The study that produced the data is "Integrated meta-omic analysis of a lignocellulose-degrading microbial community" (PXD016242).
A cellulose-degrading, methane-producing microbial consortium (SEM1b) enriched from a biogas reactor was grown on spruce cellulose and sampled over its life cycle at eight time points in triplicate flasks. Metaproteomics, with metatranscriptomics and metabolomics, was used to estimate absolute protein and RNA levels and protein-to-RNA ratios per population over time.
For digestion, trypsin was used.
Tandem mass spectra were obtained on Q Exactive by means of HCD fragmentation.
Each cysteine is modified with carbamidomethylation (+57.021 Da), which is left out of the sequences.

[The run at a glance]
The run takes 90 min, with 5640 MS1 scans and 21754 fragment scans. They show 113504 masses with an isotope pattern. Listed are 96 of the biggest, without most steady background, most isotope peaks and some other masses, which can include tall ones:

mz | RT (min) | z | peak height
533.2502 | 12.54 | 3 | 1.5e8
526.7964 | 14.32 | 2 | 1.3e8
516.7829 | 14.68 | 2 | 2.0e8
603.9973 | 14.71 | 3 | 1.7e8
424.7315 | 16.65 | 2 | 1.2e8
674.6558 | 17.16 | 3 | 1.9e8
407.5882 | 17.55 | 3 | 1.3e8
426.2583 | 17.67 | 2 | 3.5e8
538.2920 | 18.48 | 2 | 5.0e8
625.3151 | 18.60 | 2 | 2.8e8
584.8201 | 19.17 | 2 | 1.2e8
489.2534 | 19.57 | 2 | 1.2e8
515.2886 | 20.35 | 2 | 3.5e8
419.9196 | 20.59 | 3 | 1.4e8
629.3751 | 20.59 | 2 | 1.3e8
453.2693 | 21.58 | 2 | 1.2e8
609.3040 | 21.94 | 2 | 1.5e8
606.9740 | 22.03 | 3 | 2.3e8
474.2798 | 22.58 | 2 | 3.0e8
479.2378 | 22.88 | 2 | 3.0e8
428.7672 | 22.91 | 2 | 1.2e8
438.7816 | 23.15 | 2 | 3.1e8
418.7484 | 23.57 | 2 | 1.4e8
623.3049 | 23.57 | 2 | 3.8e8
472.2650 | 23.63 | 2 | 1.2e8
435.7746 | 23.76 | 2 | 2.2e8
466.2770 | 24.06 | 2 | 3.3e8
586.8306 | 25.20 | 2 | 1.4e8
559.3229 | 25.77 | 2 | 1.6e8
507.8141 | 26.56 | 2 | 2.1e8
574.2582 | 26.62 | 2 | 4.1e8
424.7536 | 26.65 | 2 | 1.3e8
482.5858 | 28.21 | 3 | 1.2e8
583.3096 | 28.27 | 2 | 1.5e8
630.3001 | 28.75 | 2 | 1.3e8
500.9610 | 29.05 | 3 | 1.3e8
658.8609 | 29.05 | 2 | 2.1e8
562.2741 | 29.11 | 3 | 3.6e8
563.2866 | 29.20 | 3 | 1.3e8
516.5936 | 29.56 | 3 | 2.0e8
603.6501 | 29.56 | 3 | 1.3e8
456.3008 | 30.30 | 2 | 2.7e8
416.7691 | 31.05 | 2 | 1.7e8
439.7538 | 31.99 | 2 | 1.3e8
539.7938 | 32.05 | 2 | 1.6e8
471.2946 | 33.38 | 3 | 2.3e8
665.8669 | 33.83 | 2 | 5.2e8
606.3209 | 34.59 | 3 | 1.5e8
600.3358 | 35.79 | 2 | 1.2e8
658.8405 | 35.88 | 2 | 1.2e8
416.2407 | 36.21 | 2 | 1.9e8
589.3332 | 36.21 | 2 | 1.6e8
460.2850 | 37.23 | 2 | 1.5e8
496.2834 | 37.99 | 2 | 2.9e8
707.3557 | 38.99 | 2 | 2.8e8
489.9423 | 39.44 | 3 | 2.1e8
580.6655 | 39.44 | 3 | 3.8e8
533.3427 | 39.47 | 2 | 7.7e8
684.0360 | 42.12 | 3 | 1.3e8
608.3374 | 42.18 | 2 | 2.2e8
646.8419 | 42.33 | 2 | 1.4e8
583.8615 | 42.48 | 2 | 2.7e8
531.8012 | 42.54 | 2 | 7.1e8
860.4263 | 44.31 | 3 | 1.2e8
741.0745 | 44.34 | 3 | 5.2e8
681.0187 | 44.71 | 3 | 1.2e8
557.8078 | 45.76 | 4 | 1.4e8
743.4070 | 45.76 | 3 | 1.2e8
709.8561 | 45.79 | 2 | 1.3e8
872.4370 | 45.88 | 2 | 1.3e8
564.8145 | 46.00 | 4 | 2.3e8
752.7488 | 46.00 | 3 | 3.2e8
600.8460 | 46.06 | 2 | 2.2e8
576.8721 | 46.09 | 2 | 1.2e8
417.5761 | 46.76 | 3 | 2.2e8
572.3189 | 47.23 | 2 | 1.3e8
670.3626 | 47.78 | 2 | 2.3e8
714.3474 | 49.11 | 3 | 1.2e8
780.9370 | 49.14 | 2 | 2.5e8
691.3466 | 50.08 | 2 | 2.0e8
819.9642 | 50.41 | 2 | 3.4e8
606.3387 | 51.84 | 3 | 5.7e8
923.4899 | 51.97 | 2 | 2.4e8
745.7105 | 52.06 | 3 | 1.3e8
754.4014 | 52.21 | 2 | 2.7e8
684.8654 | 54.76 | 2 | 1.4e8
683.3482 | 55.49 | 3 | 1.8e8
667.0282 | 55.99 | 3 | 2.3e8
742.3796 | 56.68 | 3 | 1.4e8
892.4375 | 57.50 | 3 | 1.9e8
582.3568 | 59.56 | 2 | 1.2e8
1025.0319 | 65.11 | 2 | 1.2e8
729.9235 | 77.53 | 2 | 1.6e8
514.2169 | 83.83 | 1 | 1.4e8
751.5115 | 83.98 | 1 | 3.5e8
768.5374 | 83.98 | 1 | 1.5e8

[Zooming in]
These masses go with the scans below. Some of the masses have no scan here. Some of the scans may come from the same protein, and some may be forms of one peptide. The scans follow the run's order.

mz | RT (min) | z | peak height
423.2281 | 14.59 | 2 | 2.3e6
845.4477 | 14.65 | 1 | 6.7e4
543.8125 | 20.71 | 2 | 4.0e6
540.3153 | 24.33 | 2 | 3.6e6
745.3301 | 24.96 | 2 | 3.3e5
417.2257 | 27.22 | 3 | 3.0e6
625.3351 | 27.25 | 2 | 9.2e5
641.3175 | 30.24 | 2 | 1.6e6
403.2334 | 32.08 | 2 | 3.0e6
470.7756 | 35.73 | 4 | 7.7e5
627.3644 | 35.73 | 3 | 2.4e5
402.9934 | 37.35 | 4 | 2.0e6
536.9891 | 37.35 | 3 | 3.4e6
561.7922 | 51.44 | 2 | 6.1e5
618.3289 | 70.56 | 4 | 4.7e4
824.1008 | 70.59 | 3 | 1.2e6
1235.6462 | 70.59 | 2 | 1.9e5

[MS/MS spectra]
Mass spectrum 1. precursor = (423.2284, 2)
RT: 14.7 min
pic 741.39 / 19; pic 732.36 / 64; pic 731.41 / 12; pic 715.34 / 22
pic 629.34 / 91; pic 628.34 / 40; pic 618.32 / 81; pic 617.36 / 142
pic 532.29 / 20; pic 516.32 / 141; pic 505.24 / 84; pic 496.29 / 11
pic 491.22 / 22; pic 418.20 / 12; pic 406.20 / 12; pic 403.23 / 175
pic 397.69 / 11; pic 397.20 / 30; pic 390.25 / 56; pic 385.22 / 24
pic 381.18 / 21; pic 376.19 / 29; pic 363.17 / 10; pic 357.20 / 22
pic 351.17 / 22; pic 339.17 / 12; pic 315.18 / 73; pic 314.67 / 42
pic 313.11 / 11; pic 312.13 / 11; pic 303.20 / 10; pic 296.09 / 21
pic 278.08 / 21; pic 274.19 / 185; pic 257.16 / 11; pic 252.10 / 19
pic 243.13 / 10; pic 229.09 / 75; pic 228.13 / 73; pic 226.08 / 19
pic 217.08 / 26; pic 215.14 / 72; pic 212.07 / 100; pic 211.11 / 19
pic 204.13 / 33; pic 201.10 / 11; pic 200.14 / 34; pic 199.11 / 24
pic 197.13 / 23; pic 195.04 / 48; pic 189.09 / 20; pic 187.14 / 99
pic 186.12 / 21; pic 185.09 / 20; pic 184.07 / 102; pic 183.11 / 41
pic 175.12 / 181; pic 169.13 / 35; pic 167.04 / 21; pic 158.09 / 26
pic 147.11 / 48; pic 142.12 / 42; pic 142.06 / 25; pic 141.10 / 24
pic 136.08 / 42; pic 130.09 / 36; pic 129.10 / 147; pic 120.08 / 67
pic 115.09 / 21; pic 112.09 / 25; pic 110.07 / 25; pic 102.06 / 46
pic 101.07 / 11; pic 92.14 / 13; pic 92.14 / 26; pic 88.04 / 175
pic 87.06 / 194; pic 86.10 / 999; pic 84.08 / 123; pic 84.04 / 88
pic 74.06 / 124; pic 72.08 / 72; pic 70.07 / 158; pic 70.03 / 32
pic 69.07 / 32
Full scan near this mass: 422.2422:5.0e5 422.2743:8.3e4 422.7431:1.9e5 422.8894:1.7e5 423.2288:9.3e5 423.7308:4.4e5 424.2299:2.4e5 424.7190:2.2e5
Ions assigned: 72.08 (imm V); 74.06 (imm T); 84.04 (imm E-H2O); 86.10 (imm L/I); 87.06 (a1); 102.06 (imm E); 112.09 (imm R-NH3); 158.09 (y1-NH3); 175.12 (y1); 187.14 (internal-TI-CO); 197.13 (internal-TI-H2O); 201.10 (a2); 212.07 (b2-NH3); 215.14 (internal-TI); 229.09 (b2); 243.13 (internal-IE); 257.16 (y2-NH3); 274.19 (y2); 312.13 (b3-H2O); 313.11 (b3-NH3); 357.20 (y6-H2O^2+); 385.22 (y3-H2O); 403.23 (y3); 516.32 (y4); 617.36 (y5); 731.41 (y6)
Top hit: NNTIEVR, 0.99

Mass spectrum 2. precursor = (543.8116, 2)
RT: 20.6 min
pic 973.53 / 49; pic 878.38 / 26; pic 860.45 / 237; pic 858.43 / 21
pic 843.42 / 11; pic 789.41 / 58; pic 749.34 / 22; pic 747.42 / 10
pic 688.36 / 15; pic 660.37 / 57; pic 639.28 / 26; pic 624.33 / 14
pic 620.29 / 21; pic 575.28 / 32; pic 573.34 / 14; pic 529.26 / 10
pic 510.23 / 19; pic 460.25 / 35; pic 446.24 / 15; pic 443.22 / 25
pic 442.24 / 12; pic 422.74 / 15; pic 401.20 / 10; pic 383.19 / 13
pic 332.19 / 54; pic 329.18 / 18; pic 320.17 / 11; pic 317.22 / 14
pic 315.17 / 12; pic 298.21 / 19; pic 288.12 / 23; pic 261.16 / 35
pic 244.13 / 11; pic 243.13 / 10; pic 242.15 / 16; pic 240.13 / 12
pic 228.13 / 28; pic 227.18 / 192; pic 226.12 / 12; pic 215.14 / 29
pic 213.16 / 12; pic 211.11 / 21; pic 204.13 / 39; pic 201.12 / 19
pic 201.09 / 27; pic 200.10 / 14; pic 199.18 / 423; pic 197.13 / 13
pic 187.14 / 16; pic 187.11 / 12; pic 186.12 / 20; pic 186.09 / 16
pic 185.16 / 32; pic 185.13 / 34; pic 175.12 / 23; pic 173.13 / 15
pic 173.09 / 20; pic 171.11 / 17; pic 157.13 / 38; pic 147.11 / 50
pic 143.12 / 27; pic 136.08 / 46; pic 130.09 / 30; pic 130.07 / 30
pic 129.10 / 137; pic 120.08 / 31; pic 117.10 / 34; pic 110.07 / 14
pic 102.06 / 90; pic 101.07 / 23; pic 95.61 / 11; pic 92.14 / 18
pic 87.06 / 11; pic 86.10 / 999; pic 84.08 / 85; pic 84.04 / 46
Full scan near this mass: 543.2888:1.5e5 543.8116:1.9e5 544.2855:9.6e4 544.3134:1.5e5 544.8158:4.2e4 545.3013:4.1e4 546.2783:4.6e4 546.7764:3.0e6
Ions assigned: 84.04 (imm E-H2O); 84.08 (imm K-NH3); 86.10 (imm L/I); 87.06 (imm N); 101.07 (imm Q); 102.06 (imm E); 129.10 (y1-H2O); 130.09 (y1-NH3); 147.11 (y1); 157.13 (internal-LA-CO); 173.09 (internal-AE-CO); 173.13 (internal-SL-CO); 185.13 (internal-LA); 186.09 (internal-AN); 199.18 (a2); 200.10 (internal-QA); 201.09 (internal-AE); 201.12 (internal-SL); 227.18 (b2); 242.15 (internal-LQ); 244.13 (y2-NH3); 261.16 (y2); 288.12 (internal-AES); 298.21 (b3); 315.17 (y3-NH3); 329.18 (internal-SLQ); 332.19 (y3); 401.20 (internal-LAES); 442.24 (y4-H2O); 443.22 (y4-NH3); 460.25 (y4); 573.34 (y5); 660.37 (y6); 789.41 (y7); 843.42 (y8-NH3); 860.45 (y8); 973.53 (y9)
Top hit: ILAESLQANK, 0.99

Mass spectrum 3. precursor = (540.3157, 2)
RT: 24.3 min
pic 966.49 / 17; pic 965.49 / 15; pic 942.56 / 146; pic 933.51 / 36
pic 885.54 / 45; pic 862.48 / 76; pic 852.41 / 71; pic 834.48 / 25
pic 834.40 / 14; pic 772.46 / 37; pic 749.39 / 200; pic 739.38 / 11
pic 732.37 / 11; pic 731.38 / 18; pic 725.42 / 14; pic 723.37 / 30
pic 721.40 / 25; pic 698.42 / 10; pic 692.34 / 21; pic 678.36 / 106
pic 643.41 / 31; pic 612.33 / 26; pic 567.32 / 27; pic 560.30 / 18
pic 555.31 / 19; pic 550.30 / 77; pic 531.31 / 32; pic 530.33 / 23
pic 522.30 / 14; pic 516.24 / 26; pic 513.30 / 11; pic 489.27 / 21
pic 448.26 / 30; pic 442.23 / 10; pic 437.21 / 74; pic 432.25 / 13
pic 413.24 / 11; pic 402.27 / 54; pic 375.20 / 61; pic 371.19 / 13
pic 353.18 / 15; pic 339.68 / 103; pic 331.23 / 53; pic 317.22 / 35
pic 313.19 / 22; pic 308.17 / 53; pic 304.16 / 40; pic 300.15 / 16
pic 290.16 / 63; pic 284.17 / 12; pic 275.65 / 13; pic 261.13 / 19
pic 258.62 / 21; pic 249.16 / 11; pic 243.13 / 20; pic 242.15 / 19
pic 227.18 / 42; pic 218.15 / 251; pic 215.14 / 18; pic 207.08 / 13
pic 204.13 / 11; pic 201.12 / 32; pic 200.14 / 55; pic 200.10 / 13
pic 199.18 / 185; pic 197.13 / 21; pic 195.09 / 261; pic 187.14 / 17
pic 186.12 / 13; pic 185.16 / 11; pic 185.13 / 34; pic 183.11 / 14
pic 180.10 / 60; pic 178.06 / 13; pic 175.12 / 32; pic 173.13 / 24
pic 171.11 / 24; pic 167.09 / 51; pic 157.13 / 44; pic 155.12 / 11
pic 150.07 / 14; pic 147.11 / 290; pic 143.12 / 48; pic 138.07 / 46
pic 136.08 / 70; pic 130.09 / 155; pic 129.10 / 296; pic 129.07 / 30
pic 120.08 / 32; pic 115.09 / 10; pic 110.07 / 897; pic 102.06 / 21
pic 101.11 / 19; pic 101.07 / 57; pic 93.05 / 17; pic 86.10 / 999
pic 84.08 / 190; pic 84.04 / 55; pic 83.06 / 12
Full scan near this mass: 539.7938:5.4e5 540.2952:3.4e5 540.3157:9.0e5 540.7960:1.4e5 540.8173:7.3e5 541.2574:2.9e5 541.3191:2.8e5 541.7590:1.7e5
Ions assigned: 84.04 (imm E-H2O); 84.08 (imm K-NH3); 86.10 (imm L/I); 101.07 (imm Q); 101.11 (imm K); 102.06 (imm E); 110.07 (imm H); 129.10 (y1-H2O); 130.09 (y1-NH3); 143.12 (internal-GL-CO); 147.11 (y1); 157.13 (internal-AL-CO); 167.09 (a2); 171.11 (internal-GL); 185.13 (internal-AL); 195.09 (b2); 200.10 (internal-QA); 200.14 (y2-H2O); 201.12 (y2-NH3); 215.14 (internal-LE-CO); 218.15 (y2); 242.15 (internal-LQ); 243.13 (internal-LE); 275.65 (b5^2+); 290.16 (b3-H2O); 300.15 (internal-GLE); 308.17 (b3); 313.19 (internal-LQA); 331.23 (y3); 339.68 (b6^2+); 353.18 (internal-ELQ-H2O); 371.19 (internal-ELQ); 375.20 (b7^2+); 402.27 (y4); 413.24 (internal-GLEL); 437.21 (b4); 442.23 (internal-ELQA); 513.30 (y5-NH3); 522.30 (a5); 530.33 (y5); 531.31 (precursor-H2O^2+); 550.30 (b5); 643.41 (y6); 678.36 (b6); 721.40 (a7); 731.38 (b7-H2O); 749.39 (b7); 772.46 (y7); 834.48 (a8); 862.48 (b8); 885.54 (y8); 933.51 (b9); 942.56 (y9)
Top hit: HGLELQALAK, 0.99

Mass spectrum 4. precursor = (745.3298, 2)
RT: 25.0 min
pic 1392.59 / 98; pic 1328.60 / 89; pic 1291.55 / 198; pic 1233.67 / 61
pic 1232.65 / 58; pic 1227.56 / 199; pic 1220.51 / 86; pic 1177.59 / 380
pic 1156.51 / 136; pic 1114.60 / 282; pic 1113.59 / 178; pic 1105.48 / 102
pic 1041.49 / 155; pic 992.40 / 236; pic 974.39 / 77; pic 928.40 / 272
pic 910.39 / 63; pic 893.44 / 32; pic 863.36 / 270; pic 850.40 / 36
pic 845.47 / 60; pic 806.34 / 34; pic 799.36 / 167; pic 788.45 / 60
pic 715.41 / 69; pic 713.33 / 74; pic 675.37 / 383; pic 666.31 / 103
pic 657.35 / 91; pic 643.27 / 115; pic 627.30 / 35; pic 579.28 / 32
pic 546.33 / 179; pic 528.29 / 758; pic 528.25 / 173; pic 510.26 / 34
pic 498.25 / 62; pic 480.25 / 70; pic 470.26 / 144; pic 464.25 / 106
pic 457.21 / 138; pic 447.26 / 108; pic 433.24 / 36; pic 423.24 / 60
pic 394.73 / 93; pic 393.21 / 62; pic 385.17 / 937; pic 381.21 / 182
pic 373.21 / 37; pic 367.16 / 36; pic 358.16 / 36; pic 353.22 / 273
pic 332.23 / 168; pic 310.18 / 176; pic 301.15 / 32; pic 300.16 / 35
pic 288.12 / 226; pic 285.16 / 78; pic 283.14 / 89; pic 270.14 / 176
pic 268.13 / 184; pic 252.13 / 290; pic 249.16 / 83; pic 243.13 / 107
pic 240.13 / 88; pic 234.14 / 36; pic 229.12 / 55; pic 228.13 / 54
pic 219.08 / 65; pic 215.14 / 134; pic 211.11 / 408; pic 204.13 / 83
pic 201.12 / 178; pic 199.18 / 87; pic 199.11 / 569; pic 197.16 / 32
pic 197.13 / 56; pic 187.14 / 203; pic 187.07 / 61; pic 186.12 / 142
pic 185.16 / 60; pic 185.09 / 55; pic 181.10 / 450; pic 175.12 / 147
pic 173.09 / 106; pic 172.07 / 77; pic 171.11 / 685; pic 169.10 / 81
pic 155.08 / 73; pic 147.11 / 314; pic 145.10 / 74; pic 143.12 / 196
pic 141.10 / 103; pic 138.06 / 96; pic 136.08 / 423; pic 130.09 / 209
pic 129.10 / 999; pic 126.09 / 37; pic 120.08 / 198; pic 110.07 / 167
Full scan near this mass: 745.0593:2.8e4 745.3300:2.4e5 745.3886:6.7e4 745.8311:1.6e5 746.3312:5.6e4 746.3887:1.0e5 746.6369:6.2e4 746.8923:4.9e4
Ions assigned: 129.10 (y1-H2O); 130.09 (y1-NH3); 136.08 (imm Y); 147.11 (y1); 171.11 (a2); 181.10 (b2-H2O); 199.11 (b2); 252.13 (b3-H2O); 270.14 (b3); 288.12 (internal-TAD); 300.16 (internal-ADI); 310.18 (y2); 358.16 (internal-DIE); 367.16 (b4-H2O); 385.17 (b4); 393.21 (y3-CH4SO); 457.21 (y3); 464.25 (y4-CH4SO); 470.26 (a5); 480.25 (b5-H2O); 498.25 (b5); 528.25 (y4); 579.28 (y5-CH4SO); 627.30 (b6); 643.27 (y5); 666.31 (b7-H2O); 713.33 (precursor-CH4SO^2+); 799.36 (y7-CH4SO); 806.34 (y6); 863.36 (y7); 928.40 (y8-CH4SO); 974.39 (y8-H2O); 992.40 (y8); 1041.49 (y9-CH4SO); 1105.48 (y9); 1156.51 (y10-CH4SO); 1220.51 (y10); 1227.56 (y11-CH4SO); 1291.55 (y11); 1328.60 (y12-CH4SO); 1392.59 (y12)
Top hit: PTADIEGYDAM[Oxidation]YK, 0.99

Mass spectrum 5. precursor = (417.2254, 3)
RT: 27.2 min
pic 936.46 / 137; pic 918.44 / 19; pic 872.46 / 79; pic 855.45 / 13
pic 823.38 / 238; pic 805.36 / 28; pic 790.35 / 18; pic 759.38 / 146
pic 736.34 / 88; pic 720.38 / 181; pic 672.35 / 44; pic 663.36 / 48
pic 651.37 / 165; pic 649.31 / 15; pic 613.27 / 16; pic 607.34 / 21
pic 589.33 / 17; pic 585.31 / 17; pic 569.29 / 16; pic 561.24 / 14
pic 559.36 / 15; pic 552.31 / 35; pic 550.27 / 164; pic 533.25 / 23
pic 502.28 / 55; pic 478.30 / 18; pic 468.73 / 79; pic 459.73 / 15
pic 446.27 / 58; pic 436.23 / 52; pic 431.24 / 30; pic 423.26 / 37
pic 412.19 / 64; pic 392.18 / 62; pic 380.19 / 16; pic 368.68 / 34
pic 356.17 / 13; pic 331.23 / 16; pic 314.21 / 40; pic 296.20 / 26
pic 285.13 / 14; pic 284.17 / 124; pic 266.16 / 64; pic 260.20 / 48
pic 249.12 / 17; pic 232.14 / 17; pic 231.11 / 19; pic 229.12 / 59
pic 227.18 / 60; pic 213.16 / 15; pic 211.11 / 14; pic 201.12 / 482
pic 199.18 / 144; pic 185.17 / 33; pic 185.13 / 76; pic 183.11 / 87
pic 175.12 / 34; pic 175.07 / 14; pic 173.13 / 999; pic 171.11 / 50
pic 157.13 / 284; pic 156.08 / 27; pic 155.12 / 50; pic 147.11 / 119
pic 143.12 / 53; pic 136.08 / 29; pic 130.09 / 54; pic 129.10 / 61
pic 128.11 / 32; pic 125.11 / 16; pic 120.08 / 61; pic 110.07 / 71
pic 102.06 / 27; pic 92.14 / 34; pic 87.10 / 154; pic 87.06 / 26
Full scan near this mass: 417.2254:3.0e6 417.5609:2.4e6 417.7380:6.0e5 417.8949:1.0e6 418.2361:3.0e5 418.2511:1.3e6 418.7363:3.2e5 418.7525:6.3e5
Ions assigned: 110.07 (imm H); 120.08 (imm F); 129.10 (y1-H2O); 130.09 (y1-NH3); 147.11 (y1); 173.13 (a2); 175.07 (internal-SS); 183.11 (b2-H2O); 199.18 (internal-IL-CO); 201.12 (b2); 227.18 (internal-IL); 266.16 (y2-H2O); 284.17 (y2); 285.13 (internal-FH); 296.20 (b3-H2O); 314.21 (b3); 356.17 (internal-AFH); 368.68 (y6^2+); 380.19 (y7-CH4SO^2+); 412.19 (y7^2+); 431.24 (y3); 459.73 (y8-H2O^2+); 468.73 (y8^2+); 502.28 (y4); 585.31 (y5-CH4SO); 649.31 (y5); 672.35 (y6-CH4SO); 736.34 (y6); 759.38 (y7-CH4SO); 805.36 (y7-H2O); 823.38 (y7); 872.46 (y8-CH4SO); 918.44 (y8-H2O); 936.46 (y8)
Top hit: ISILSSM[Oxidation]AFHK, 0.99

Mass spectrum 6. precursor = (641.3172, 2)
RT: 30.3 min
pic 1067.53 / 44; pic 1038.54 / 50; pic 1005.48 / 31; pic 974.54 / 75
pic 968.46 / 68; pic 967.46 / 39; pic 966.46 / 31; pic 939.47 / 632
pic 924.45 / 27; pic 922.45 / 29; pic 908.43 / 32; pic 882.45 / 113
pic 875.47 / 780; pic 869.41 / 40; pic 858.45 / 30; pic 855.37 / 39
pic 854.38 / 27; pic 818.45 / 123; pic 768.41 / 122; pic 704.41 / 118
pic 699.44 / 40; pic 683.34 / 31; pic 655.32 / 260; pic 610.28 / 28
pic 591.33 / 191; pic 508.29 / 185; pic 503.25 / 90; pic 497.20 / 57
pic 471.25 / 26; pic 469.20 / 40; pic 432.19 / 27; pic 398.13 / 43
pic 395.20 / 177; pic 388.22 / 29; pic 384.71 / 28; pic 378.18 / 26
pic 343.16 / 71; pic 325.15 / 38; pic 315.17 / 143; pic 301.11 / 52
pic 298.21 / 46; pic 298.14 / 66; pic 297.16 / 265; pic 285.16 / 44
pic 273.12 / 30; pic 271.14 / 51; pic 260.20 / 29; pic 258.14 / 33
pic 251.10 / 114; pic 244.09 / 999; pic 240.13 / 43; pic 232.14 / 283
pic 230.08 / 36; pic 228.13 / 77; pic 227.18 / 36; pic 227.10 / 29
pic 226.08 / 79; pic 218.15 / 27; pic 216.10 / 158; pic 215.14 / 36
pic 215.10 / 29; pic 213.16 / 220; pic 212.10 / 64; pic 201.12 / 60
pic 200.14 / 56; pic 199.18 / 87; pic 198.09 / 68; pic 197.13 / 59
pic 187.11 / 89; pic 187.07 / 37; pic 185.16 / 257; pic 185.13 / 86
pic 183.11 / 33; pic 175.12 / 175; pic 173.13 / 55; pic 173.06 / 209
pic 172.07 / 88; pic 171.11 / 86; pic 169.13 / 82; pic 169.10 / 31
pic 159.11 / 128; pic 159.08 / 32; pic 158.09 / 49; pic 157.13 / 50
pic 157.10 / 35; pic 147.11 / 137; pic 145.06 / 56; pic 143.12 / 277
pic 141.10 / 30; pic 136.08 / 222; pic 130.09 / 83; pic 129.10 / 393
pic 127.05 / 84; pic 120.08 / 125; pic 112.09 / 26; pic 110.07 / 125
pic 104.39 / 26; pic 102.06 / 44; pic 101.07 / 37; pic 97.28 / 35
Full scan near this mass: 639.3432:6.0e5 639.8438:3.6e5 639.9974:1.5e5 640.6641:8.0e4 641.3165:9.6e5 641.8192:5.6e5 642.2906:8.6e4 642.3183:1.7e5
Ions assigned: 112.09 (imm R-NH3); 136.08 (imm Y); 145.06 (a2); 158.09 (y1-NH3); 173.06 (b2); 175.12 (y1); 216.10 (a3); 226.08 (b3-H2O); 228.13 (internal-AVG); 232.14 (y2); 244.09 (b3); 271.14 (internal-VGN); 285.16 (internal-GNI); 315.17 (a4); 325.15 (b4-H2O); 343.16 (b4); 378.18 (y3-NH3); 384.71 (y6^2+); 395.20 (y3); 432.19 (internal-GNIM[Oxidation]); 497.20 (b6-NH3); 508.29 (y4); 591.33 (y5-CH4SO); 610.28 (b7-NH3); 655.32 (y5); 704.41 (y6-CH4SO); 768.41 (y6); 818.45 (y7-CH4SO); 875.47 (y8-CH4SO); 882.45 (y7); 922.45 (y8-NH3); 939.47 (y8); 974.54 (y9-CH4SO); 1038.54 (y9)
Top hit: GDAVGNIM[Oxidation]LYGR, 0.99

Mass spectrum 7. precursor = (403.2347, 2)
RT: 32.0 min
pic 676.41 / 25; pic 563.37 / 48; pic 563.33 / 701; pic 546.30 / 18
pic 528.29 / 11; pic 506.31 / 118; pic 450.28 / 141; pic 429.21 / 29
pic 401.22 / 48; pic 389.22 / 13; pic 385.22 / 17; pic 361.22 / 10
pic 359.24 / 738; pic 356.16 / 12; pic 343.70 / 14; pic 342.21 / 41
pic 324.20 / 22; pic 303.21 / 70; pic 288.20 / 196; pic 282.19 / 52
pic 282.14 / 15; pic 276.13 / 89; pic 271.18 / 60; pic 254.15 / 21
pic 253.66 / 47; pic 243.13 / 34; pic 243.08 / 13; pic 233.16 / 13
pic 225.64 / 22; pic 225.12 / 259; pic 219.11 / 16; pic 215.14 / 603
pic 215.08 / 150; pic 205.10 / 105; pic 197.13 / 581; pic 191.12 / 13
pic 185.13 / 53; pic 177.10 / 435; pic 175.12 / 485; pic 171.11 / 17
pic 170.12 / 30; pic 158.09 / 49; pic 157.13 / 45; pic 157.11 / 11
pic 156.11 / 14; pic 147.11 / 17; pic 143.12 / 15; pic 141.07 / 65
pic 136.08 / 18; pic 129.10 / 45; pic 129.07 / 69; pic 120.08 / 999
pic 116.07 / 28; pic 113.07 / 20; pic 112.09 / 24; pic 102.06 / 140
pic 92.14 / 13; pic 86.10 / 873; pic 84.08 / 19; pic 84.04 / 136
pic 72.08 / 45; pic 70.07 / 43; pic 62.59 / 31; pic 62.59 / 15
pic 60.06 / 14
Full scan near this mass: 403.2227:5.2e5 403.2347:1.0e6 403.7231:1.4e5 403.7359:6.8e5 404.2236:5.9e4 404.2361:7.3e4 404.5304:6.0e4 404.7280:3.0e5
Ions assigned: 84.04 (imm E-H2O); 86.10 (imm L/I); 102.06 (a1); 112.09 (imm R-NH3); 120.08 (imm F); 143.12 (internal-LG-CO); 157.11 (y1-H2O); 157.13 (internal-AI-CO); 158.09 (y1-NH3); 171.11 (internal-LG); 175.12 (y1); 177.10 (internal-GF-CO); 185.13 (internal-AI); 191.12 (internal-FA-CO); 205.10 (internal-GF); 215.14 (a2); 219.11 (internal-FA); 225.12 (b2-H2O); 243.13 (b2); 253.66 (y4^2+); 271.18 (y2-NH3); 276.13 (internal-GFA); 282.14 (b3-H2O); 288.20 (y2); 342.21 (y3-NH3); 359.24 (y3); 389.22 (internal-LGFA); 429.21 (b4-H2O); 506.31 (y4); 546.30 (y5-NH3); 563.33 (y5); 676.41 (y6)
Top hit: ELGFAIR, 0.99

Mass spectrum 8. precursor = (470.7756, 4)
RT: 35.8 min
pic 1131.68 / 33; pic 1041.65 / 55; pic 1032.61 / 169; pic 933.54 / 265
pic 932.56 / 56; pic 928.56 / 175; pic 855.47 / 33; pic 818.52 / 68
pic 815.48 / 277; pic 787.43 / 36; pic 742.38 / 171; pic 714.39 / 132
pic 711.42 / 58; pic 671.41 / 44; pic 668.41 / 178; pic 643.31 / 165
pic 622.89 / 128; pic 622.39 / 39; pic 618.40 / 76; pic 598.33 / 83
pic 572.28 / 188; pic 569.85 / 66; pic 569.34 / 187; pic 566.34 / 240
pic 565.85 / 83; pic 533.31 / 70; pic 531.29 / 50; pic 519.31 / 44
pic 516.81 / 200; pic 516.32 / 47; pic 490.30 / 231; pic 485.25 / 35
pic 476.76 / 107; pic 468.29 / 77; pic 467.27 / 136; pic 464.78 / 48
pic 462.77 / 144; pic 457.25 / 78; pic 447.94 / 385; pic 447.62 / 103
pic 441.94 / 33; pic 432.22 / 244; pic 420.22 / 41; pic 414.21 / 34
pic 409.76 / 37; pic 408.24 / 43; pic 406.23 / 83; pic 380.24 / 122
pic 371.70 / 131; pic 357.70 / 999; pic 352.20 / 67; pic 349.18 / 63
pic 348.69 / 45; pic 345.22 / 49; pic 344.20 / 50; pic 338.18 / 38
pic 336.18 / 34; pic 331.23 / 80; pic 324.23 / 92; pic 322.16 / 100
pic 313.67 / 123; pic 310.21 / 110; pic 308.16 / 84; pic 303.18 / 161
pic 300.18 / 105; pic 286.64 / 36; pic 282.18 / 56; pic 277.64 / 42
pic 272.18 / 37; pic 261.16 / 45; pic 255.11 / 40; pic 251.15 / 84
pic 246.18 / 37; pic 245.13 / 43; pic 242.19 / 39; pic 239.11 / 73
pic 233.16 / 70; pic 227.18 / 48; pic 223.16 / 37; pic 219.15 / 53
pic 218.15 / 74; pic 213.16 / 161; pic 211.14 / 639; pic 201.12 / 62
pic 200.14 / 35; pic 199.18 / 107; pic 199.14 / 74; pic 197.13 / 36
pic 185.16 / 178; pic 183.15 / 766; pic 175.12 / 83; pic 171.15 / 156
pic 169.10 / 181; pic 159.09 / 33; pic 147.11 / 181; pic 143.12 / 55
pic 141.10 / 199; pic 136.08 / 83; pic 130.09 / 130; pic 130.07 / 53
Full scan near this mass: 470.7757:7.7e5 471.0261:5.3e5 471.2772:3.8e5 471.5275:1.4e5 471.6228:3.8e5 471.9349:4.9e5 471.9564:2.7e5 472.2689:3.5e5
Ions assigned: 130.09 (y1-NH3); 147.11 (y1); 200.14 (y2-H2O); 201.12 (y2-NH3); 218.15 (y2); 255.11 (b2-NH3); 277.64 (b5-H2O^2+); 286.64 (b5^2+); 310.21 (internal-VPL); 322.16 (b6^2+); 324.23 (internal-PLI); 331.23 (y3); 338.18 (internal-VTH); 352.20 (internal-THL); 371.70 (b7^2+); 380.24 (y10^3+); 408.24 (y7^2+); 420.22 (b8^2+); 457.25 (b4); 464.78 (y8^2+); 468.29 (y4); 476.76 (b9^2+); 485.25 (internal-FVTH); 533.31 (b10^2+); 569.34 (y5); 569.85 (y10^2+); 572.28 (b5); 598.33 (b11-NH3^2+); 643.31 (b6); 668.41 (y6); 671.41 (internal-PLIFVT); 714.39 (a7); 742.38 (b7); 815.48 (y7); 928.56 (y8); 1041.65 (y9)
Top hit: DRGKDAVPLIFVTHLAK, 0.99

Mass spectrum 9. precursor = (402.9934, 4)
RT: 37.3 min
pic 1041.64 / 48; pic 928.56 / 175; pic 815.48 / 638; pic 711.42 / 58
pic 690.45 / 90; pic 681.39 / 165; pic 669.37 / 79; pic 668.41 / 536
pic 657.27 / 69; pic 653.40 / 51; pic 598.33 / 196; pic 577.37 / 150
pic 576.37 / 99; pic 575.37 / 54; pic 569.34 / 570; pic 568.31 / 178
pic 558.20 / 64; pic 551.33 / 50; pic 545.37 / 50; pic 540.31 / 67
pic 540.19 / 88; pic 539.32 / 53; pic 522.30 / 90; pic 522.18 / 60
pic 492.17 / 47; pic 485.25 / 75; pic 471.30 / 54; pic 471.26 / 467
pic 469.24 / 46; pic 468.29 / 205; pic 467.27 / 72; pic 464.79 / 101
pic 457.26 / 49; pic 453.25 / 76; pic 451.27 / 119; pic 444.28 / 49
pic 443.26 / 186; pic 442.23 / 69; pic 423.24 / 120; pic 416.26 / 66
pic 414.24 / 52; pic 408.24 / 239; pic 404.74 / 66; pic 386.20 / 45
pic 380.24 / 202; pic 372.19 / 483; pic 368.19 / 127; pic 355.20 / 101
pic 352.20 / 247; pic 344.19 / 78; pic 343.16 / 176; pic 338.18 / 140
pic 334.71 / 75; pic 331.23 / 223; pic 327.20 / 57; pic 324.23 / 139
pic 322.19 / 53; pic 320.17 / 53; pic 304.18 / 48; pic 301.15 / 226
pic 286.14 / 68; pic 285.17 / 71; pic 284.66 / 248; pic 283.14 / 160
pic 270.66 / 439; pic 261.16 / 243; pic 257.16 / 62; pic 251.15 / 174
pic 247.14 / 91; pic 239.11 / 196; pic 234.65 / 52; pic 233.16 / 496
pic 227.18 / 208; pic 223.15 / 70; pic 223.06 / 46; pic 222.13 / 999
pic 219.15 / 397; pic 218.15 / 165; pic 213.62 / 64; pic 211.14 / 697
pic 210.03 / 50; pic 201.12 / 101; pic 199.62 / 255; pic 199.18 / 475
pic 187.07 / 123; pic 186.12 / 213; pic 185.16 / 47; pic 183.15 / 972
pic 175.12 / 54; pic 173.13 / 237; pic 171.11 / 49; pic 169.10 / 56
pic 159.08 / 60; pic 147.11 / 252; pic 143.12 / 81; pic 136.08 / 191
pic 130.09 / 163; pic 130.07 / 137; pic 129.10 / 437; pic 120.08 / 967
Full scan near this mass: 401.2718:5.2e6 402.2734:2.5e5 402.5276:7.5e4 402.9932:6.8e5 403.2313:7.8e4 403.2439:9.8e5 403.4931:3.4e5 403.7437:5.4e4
Relative to scan 8, the neutral mass is about 271.13 Da lighter. Shared peaks include scan 8's y5, y6, y7, y7^2+, y8, y8^2+, y9 and y10^3+. Shifted by that mass, divided by the ion's charge: that scan's b4 to 186.12 (b2 here), b5 to 301.15 (b3 here), b6 to 372.19 (b4 here), b7 to 471.26 (b5 here), b8^2+ to 284.66 (b6^2+ here).
Ions assigned: 120.08 (imm F); 129.10 (y1-H2O); 130.09 (y1-NH3); 147.11 (y1); 169.10 (b2-NH3); 186.12 (b2); 201.12 (y2-NH3); 218.15 (y2); 234.65 (y4^2+); 283.14 (b3-H2O); 284.66 (b6^2+); 285.17 (y5^2+); 286.14 (internal-DAV); 301.15 (b3); 320.17 (internal-VTH-H2O); 322.19 (internal-HLA); 324.23 (internal-PLI); 331.23 (y3); 334.71 (y6^2+); 338.18 (internal-VTH); 344.19 (a4); 352.20 (internal-THL); 372.19 (b4); 380.24 (y10^3+); 408.24 (y7^2+); 414.24 (internal-KDAV); 423.24 (internal-THLA); 443.26 (a5); 451.27 (y4-NH3); 453.25 (b5-H2O); 464.79 (y8^2+); 468.29 (y4); 471.26 (b5); 471.30 (internal-PLIF); 485.25 (internal-FVTH); 540.31 (a6); 551.33 (y5-H2O); 568.31 (b6); 569.34 (y5); 653.40 (a7); 668.41 (y6); 681.39 (b7); 815.48 (y7); 928.56 (y8); 1041.64 (y9)
Top hit: GKDAVPLIFVTHLAK, 0.99

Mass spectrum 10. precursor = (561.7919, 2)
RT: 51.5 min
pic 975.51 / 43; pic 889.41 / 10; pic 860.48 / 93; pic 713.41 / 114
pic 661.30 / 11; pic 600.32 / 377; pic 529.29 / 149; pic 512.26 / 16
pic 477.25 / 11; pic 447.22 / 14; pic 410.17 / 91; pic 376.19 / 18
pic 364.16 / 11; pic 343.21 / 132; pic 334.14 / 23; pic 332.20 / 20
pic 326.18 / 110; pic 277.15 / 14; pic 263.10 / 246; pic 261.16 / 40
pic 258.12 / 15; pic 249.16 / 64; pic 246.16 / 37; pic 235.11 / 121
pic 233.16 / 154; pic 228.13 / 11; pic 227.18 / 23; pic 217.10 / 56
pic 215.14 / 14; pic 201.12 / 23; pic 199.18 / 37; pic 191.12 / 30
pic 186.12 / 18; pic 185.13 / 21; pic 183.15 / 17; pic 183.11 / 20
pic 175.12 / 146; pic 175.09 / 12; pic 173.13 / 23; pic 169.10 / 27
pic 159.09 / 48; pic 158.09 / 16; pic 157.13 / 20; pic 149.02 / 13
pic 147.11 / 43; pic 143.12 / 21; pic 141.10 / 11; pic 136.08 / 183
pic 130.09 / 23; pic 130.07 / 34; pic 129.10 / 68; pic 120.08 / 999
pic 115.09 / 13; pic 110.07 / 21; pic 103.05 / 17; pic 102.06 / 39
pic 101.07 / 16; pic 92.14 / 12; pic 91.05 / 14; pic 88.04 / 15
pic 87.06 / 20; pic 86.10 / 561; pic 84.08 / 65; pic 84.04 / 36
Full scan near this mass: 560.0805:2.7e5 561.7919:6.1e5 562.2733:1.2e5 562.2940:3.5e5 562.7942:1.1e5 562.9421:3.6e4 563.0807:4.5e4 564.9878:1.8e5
Ions assigned: 86.10 (imm L/I); 88.04 (imm D); 120.08 (imm F); 141.10 (internal-PA-CO); 157.13 (internal-IA-CO); 158.09 (y1-NH3); 159.09 (imm W); 169.10 (internal-PA); 175.12 (y1); 185.13 (internal-IA); 233.16 (internal-FI-CO); 235.11 (a2); 246.16 (y2); 258.12 (internal-AW); 261.16 (internal-FI); 263.10 (b2); 326.18 (y3-NH3); 332.20 (internal-FIA); 343.21 (y3); 376.19 (internal-DFI); 410.17 (b3); 447.22 (internal-DFIA); 512.26 (y4-NH3); 529.29 (y4); 600.32 (y5); 713.41 (y6); 860.48 (y7); 975.51 (y8)
Top hit: FDFIAWPAR, 0.99

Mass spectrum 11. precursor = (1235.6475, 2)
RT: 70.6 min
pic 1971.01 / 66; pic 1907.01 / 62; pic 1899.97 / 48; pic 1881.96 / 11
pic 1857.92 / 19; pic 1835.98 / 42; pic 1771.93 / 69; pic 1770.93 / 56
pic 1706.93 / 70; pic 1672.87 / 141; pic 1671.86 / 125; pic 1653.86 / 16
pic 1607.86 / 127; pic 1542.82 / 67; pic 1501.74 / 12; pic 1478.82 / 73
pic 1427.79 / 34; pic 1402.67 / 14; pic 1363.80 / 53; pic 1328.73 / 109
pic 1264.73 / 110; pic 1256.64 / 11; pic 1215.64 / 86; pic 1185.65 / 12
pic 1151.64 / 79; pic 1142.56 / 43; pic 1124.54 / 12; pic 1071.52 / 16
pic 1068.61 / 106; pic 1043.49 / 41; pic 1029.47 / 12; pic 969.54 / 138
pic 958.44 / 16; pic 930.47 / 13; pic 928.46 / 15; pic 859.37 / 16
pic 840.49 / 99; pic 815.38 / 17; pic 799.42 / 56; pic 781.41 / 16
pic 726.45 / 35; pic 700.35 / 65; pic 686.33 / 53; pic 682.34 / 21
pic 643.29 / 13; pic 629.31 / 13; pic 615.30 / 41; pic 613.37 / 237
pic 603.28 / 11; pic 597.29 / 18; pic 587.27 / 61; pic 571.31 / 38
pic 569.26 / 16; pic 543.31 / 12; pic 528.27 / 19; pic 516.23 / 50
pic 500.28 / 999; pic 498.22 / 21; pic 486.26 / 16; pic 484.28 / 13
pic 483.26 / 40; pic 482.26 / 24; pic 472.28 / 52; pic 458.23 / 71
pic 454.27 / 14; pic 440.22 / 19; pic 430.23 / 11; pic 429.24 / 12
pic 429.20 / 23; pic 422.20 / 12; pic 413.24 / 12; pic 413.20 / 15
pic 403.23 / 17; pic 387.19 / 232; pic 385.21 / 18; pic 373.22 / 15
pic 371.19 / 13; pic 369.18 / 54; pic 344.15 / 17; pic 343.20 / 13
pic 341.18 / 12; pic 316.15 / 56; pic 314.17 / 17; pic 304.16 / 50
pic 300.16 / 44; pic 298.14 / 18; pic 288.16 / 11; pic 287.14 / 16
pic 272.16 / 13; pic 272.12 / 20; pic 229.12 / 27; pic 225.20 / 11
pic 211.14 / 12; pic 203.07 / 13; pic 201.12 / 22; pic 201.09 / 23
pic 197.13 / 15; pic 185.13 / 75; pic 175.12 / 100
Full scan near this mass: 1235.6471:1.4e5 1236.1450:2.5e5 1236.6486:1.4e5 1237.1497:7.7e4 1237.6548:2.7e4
Ions assigned: 175.12 (y1); 185.13 (b2); 197.13 (internal-PV); 201.09 (internal-AE); 201.12 (internal-IS); 203.07 (internal-SD); 211.14 (internal-IP); 229.12 (internal-DI); 272.16 (b3); 287.14 (y2-NH3); 298.14 (internal-ISD-H2O); 300.16 (internal-DIA); 304.16 (y2); 314.17 (internal-IAE); 316.15 (internal-ISD); 344.15 (internal-VED); 369.18 (b4-H2O); 387.19 (b4); 403.23 (y3); 413.24 (internal-IAEV); 429.20 (internal-DIAE); 429.24 (internal-ISDI); 482.26 (b5-H2O); 483.26 (y4-NH3); 500.28 (y4); 543.31 (a6); 571.31 (b6); 613.37 (y5); 682.34 (b7-H2O); 700.35 (b7); 726.45 (y6); 781.41 (b8-H2O); 799.42 (b8); 840.49 (y7); 928.46 (b9); 969.54 (y8); 1043.49 (b10); 1068.61 (y9); 1124.54 (b11-H2O); 1142.56 (b11); 1151.64 (y10-CH4SO); 1215.64 (y10); 1264.73 (y11-CH4SO); 1328.73 (y11); 1363.80 (y12-CH4SO); 1402.67 (b13); 1427.79 (y12); 1478.82 (y13-CH4SO); 1501.74 (b14); 1542.82 (y13); 1607.86 (y14-CH4SO); 1653.86 (y14-H2O); 1671.86 (y14); 1672.87 (y14 iso1); 1706.93 (y15-CH4SO); 1770.93 (y15); 1771.93 (y15 iso1); 1835.98 (y16-CH4SO); 1857.92 (b17); 1881.96 (y16-H2O); 1899.97 (y16); 1907.01 (y17-CH4SO); 1971.01 (b18)
Top hit: AISDIAEVEDVLM[Oxidation]VENIIPVER, 0.99

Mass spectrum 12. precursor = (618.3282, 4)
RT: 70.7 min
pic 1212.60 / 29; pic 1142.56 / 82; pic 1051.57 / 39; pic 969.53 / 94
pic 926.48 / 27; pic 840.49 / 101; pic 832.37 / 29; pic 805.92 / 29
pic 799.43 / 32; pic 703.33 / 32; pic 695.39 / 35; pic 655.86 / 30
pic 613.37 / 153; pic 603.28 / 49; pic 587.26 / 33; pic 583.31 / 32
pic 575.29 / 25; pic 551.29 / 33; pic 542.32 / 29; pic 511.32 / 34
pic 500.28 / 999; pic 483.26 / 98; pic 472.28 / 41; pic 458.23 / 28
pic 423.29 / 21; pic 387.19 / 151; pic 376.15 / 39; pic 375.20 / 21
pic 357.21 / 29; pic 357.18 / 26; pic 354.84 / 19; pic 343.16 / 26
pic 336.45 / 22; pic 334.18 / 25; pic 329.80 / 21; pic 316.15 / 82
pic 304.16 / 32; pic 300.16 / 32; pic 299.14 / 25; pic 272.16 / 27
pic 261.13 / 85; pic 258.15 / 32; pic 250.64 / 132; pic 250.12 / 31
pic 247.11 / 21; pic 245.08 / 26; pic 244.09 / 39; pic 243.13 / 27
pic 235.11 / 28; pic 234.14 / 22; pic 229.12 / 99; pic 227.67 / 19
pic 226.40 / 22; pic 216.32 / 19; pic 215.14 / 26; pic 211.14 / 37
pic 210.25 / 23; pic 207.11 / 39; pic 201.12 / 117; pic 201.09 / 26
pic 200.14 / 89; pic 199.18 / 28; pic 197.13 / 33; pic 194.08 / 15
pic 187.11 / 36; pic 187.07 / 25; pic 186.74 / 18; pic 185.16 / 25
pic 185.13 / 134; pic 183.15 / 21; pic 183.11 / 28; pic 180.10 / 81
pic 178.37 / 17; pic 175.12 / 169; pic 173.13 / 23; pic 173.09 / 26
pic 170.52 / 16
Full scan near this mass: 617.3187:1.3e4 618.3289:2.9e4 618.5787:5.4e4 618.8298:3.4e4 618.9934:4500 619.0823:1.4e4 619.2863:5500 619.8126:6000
The same neutral mass as scan 11, in a different charge state and at about the same time. The peaks in common include that scan's b8, b11, y1, y2, y4, y5, y7 and y8.
Ions assigned: 173.09 (internal-AE-CO); 173.13 (internal-IS-CO); 175.12 (y1); 183.11 (internal-IS-H2O); 183.15 (internal-IP-CO); 185.13 (b2); 197.13 (internal-PV); 201.09 (internal-AE); 201.12 (internal-IS); 211.14 (internal-IP); 229.12 (internal-DI); 244.09 (internal-EN); 245.08 (internal-ED); 247.11 (internal-M[Oxidation]V); 250.64 (y4^2+); 261.13 (internal-LM[Oxidation]); 272.16 (b3); 300.16 (internal-DIA); 304.16 (y2); 316.15 (internal-ISD); 343.16 (internal-VEN); 357.18 (internal-ENI); 376.15 (internal-M[Oxidation]VE); 387.19 (b4); 483.26 (y4-NH3); 500.28 (y4); 613.37 (y5); 655.86 (y11-H2O^2+); 799.43 (b8); 840.49 (y7); 969.53 (y8); 1142.56 (b11)
Top hit: AISDIAEVEDVLM[Oxidation]VENIIPVER, 0.99

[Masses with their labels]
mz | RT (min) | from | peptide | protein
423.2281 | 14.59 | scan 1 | NNTIEVR | Homoserine dehydrogenase (A3DC50)
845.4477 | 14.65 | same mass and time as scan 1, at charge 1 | NNTIEVR | Homoserine dehydrogenase (A3DC50)
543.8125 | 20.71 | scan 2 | ILAESLQANK | Homoserine dehydrogenase (A3DC50)
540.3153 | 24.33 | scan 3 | HGLELQALAK | Homoserine dehydrogenase (A3DC50)
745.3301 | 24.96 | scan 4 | PTADIEGYDAM[Oxidation]YK | Homoserine dehydrogenase (A3DC50)
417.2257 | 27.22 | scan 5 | ISILSSM[Oxidation]AFHK | Homoserine dehydrogenase (A3DC50)
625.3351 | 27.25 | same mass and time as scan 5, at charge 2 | ISILSSM[Oxidation]AFHK | Homoserine dehydrogenase (A3DC50)
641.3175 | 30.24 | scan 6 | GDAVGNIM[Oxidation]LYGR | Homoserine dehydrogenase (A3DC50)
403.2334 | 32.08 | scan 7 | ELGFAIR | Homoserine dehydrogenase (A3DC50)
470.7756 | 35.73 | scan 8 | DRGKDAVPLIFVTHLAK | Homoserine dehydrogenase (A3DC50)
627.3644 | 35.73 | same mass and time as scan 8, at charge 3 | DRGKDAVPLIFVTHLAK | Homoserine dehydrogenase (A3DC50)
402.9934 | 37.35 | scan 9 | GKDAVPLIFVTHLAK | Homoserine dehydrogenase (A3DC50)
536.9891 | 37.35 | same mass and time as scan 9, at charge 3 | GKDAVPLIFVTHLAK | Homoserine dehydrogenase (A3DC50)
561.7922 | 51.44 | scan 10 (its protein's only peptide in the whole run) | FDFIAWPAR | Dockerin type 1 (A3DK48) (rests on one peptide)
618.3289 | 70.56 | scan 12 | AISDIAEVEDVLM[Oxidation]VENIIPVER | Homoserine dehydrogenase (A3DC50)
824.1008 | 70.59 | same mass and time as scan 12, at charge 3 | AISDIAEVEDVLM[Oxidation]VENIIPVER | Homoserine dehydrogenase (A3DC50)
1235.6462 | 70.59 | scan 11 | AISDIAEVEDVLM[Oxidation]VENIIPVER | Homoserine dehydrogenase (A3DC50)

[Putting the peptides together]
- Scans 1, 2, 3, 4, 5, 6, 7, 8, 9, 11 and 12: 10 peptides of Homoserine dehydrogenase (Cthe_0290, A3DC50, Acetivibrio thermocellus). These scans cover residues 111-120, 141-150, 193-216, 241-247, 256-262, 288-299, 384-400 and 407-428 of its 428 residues.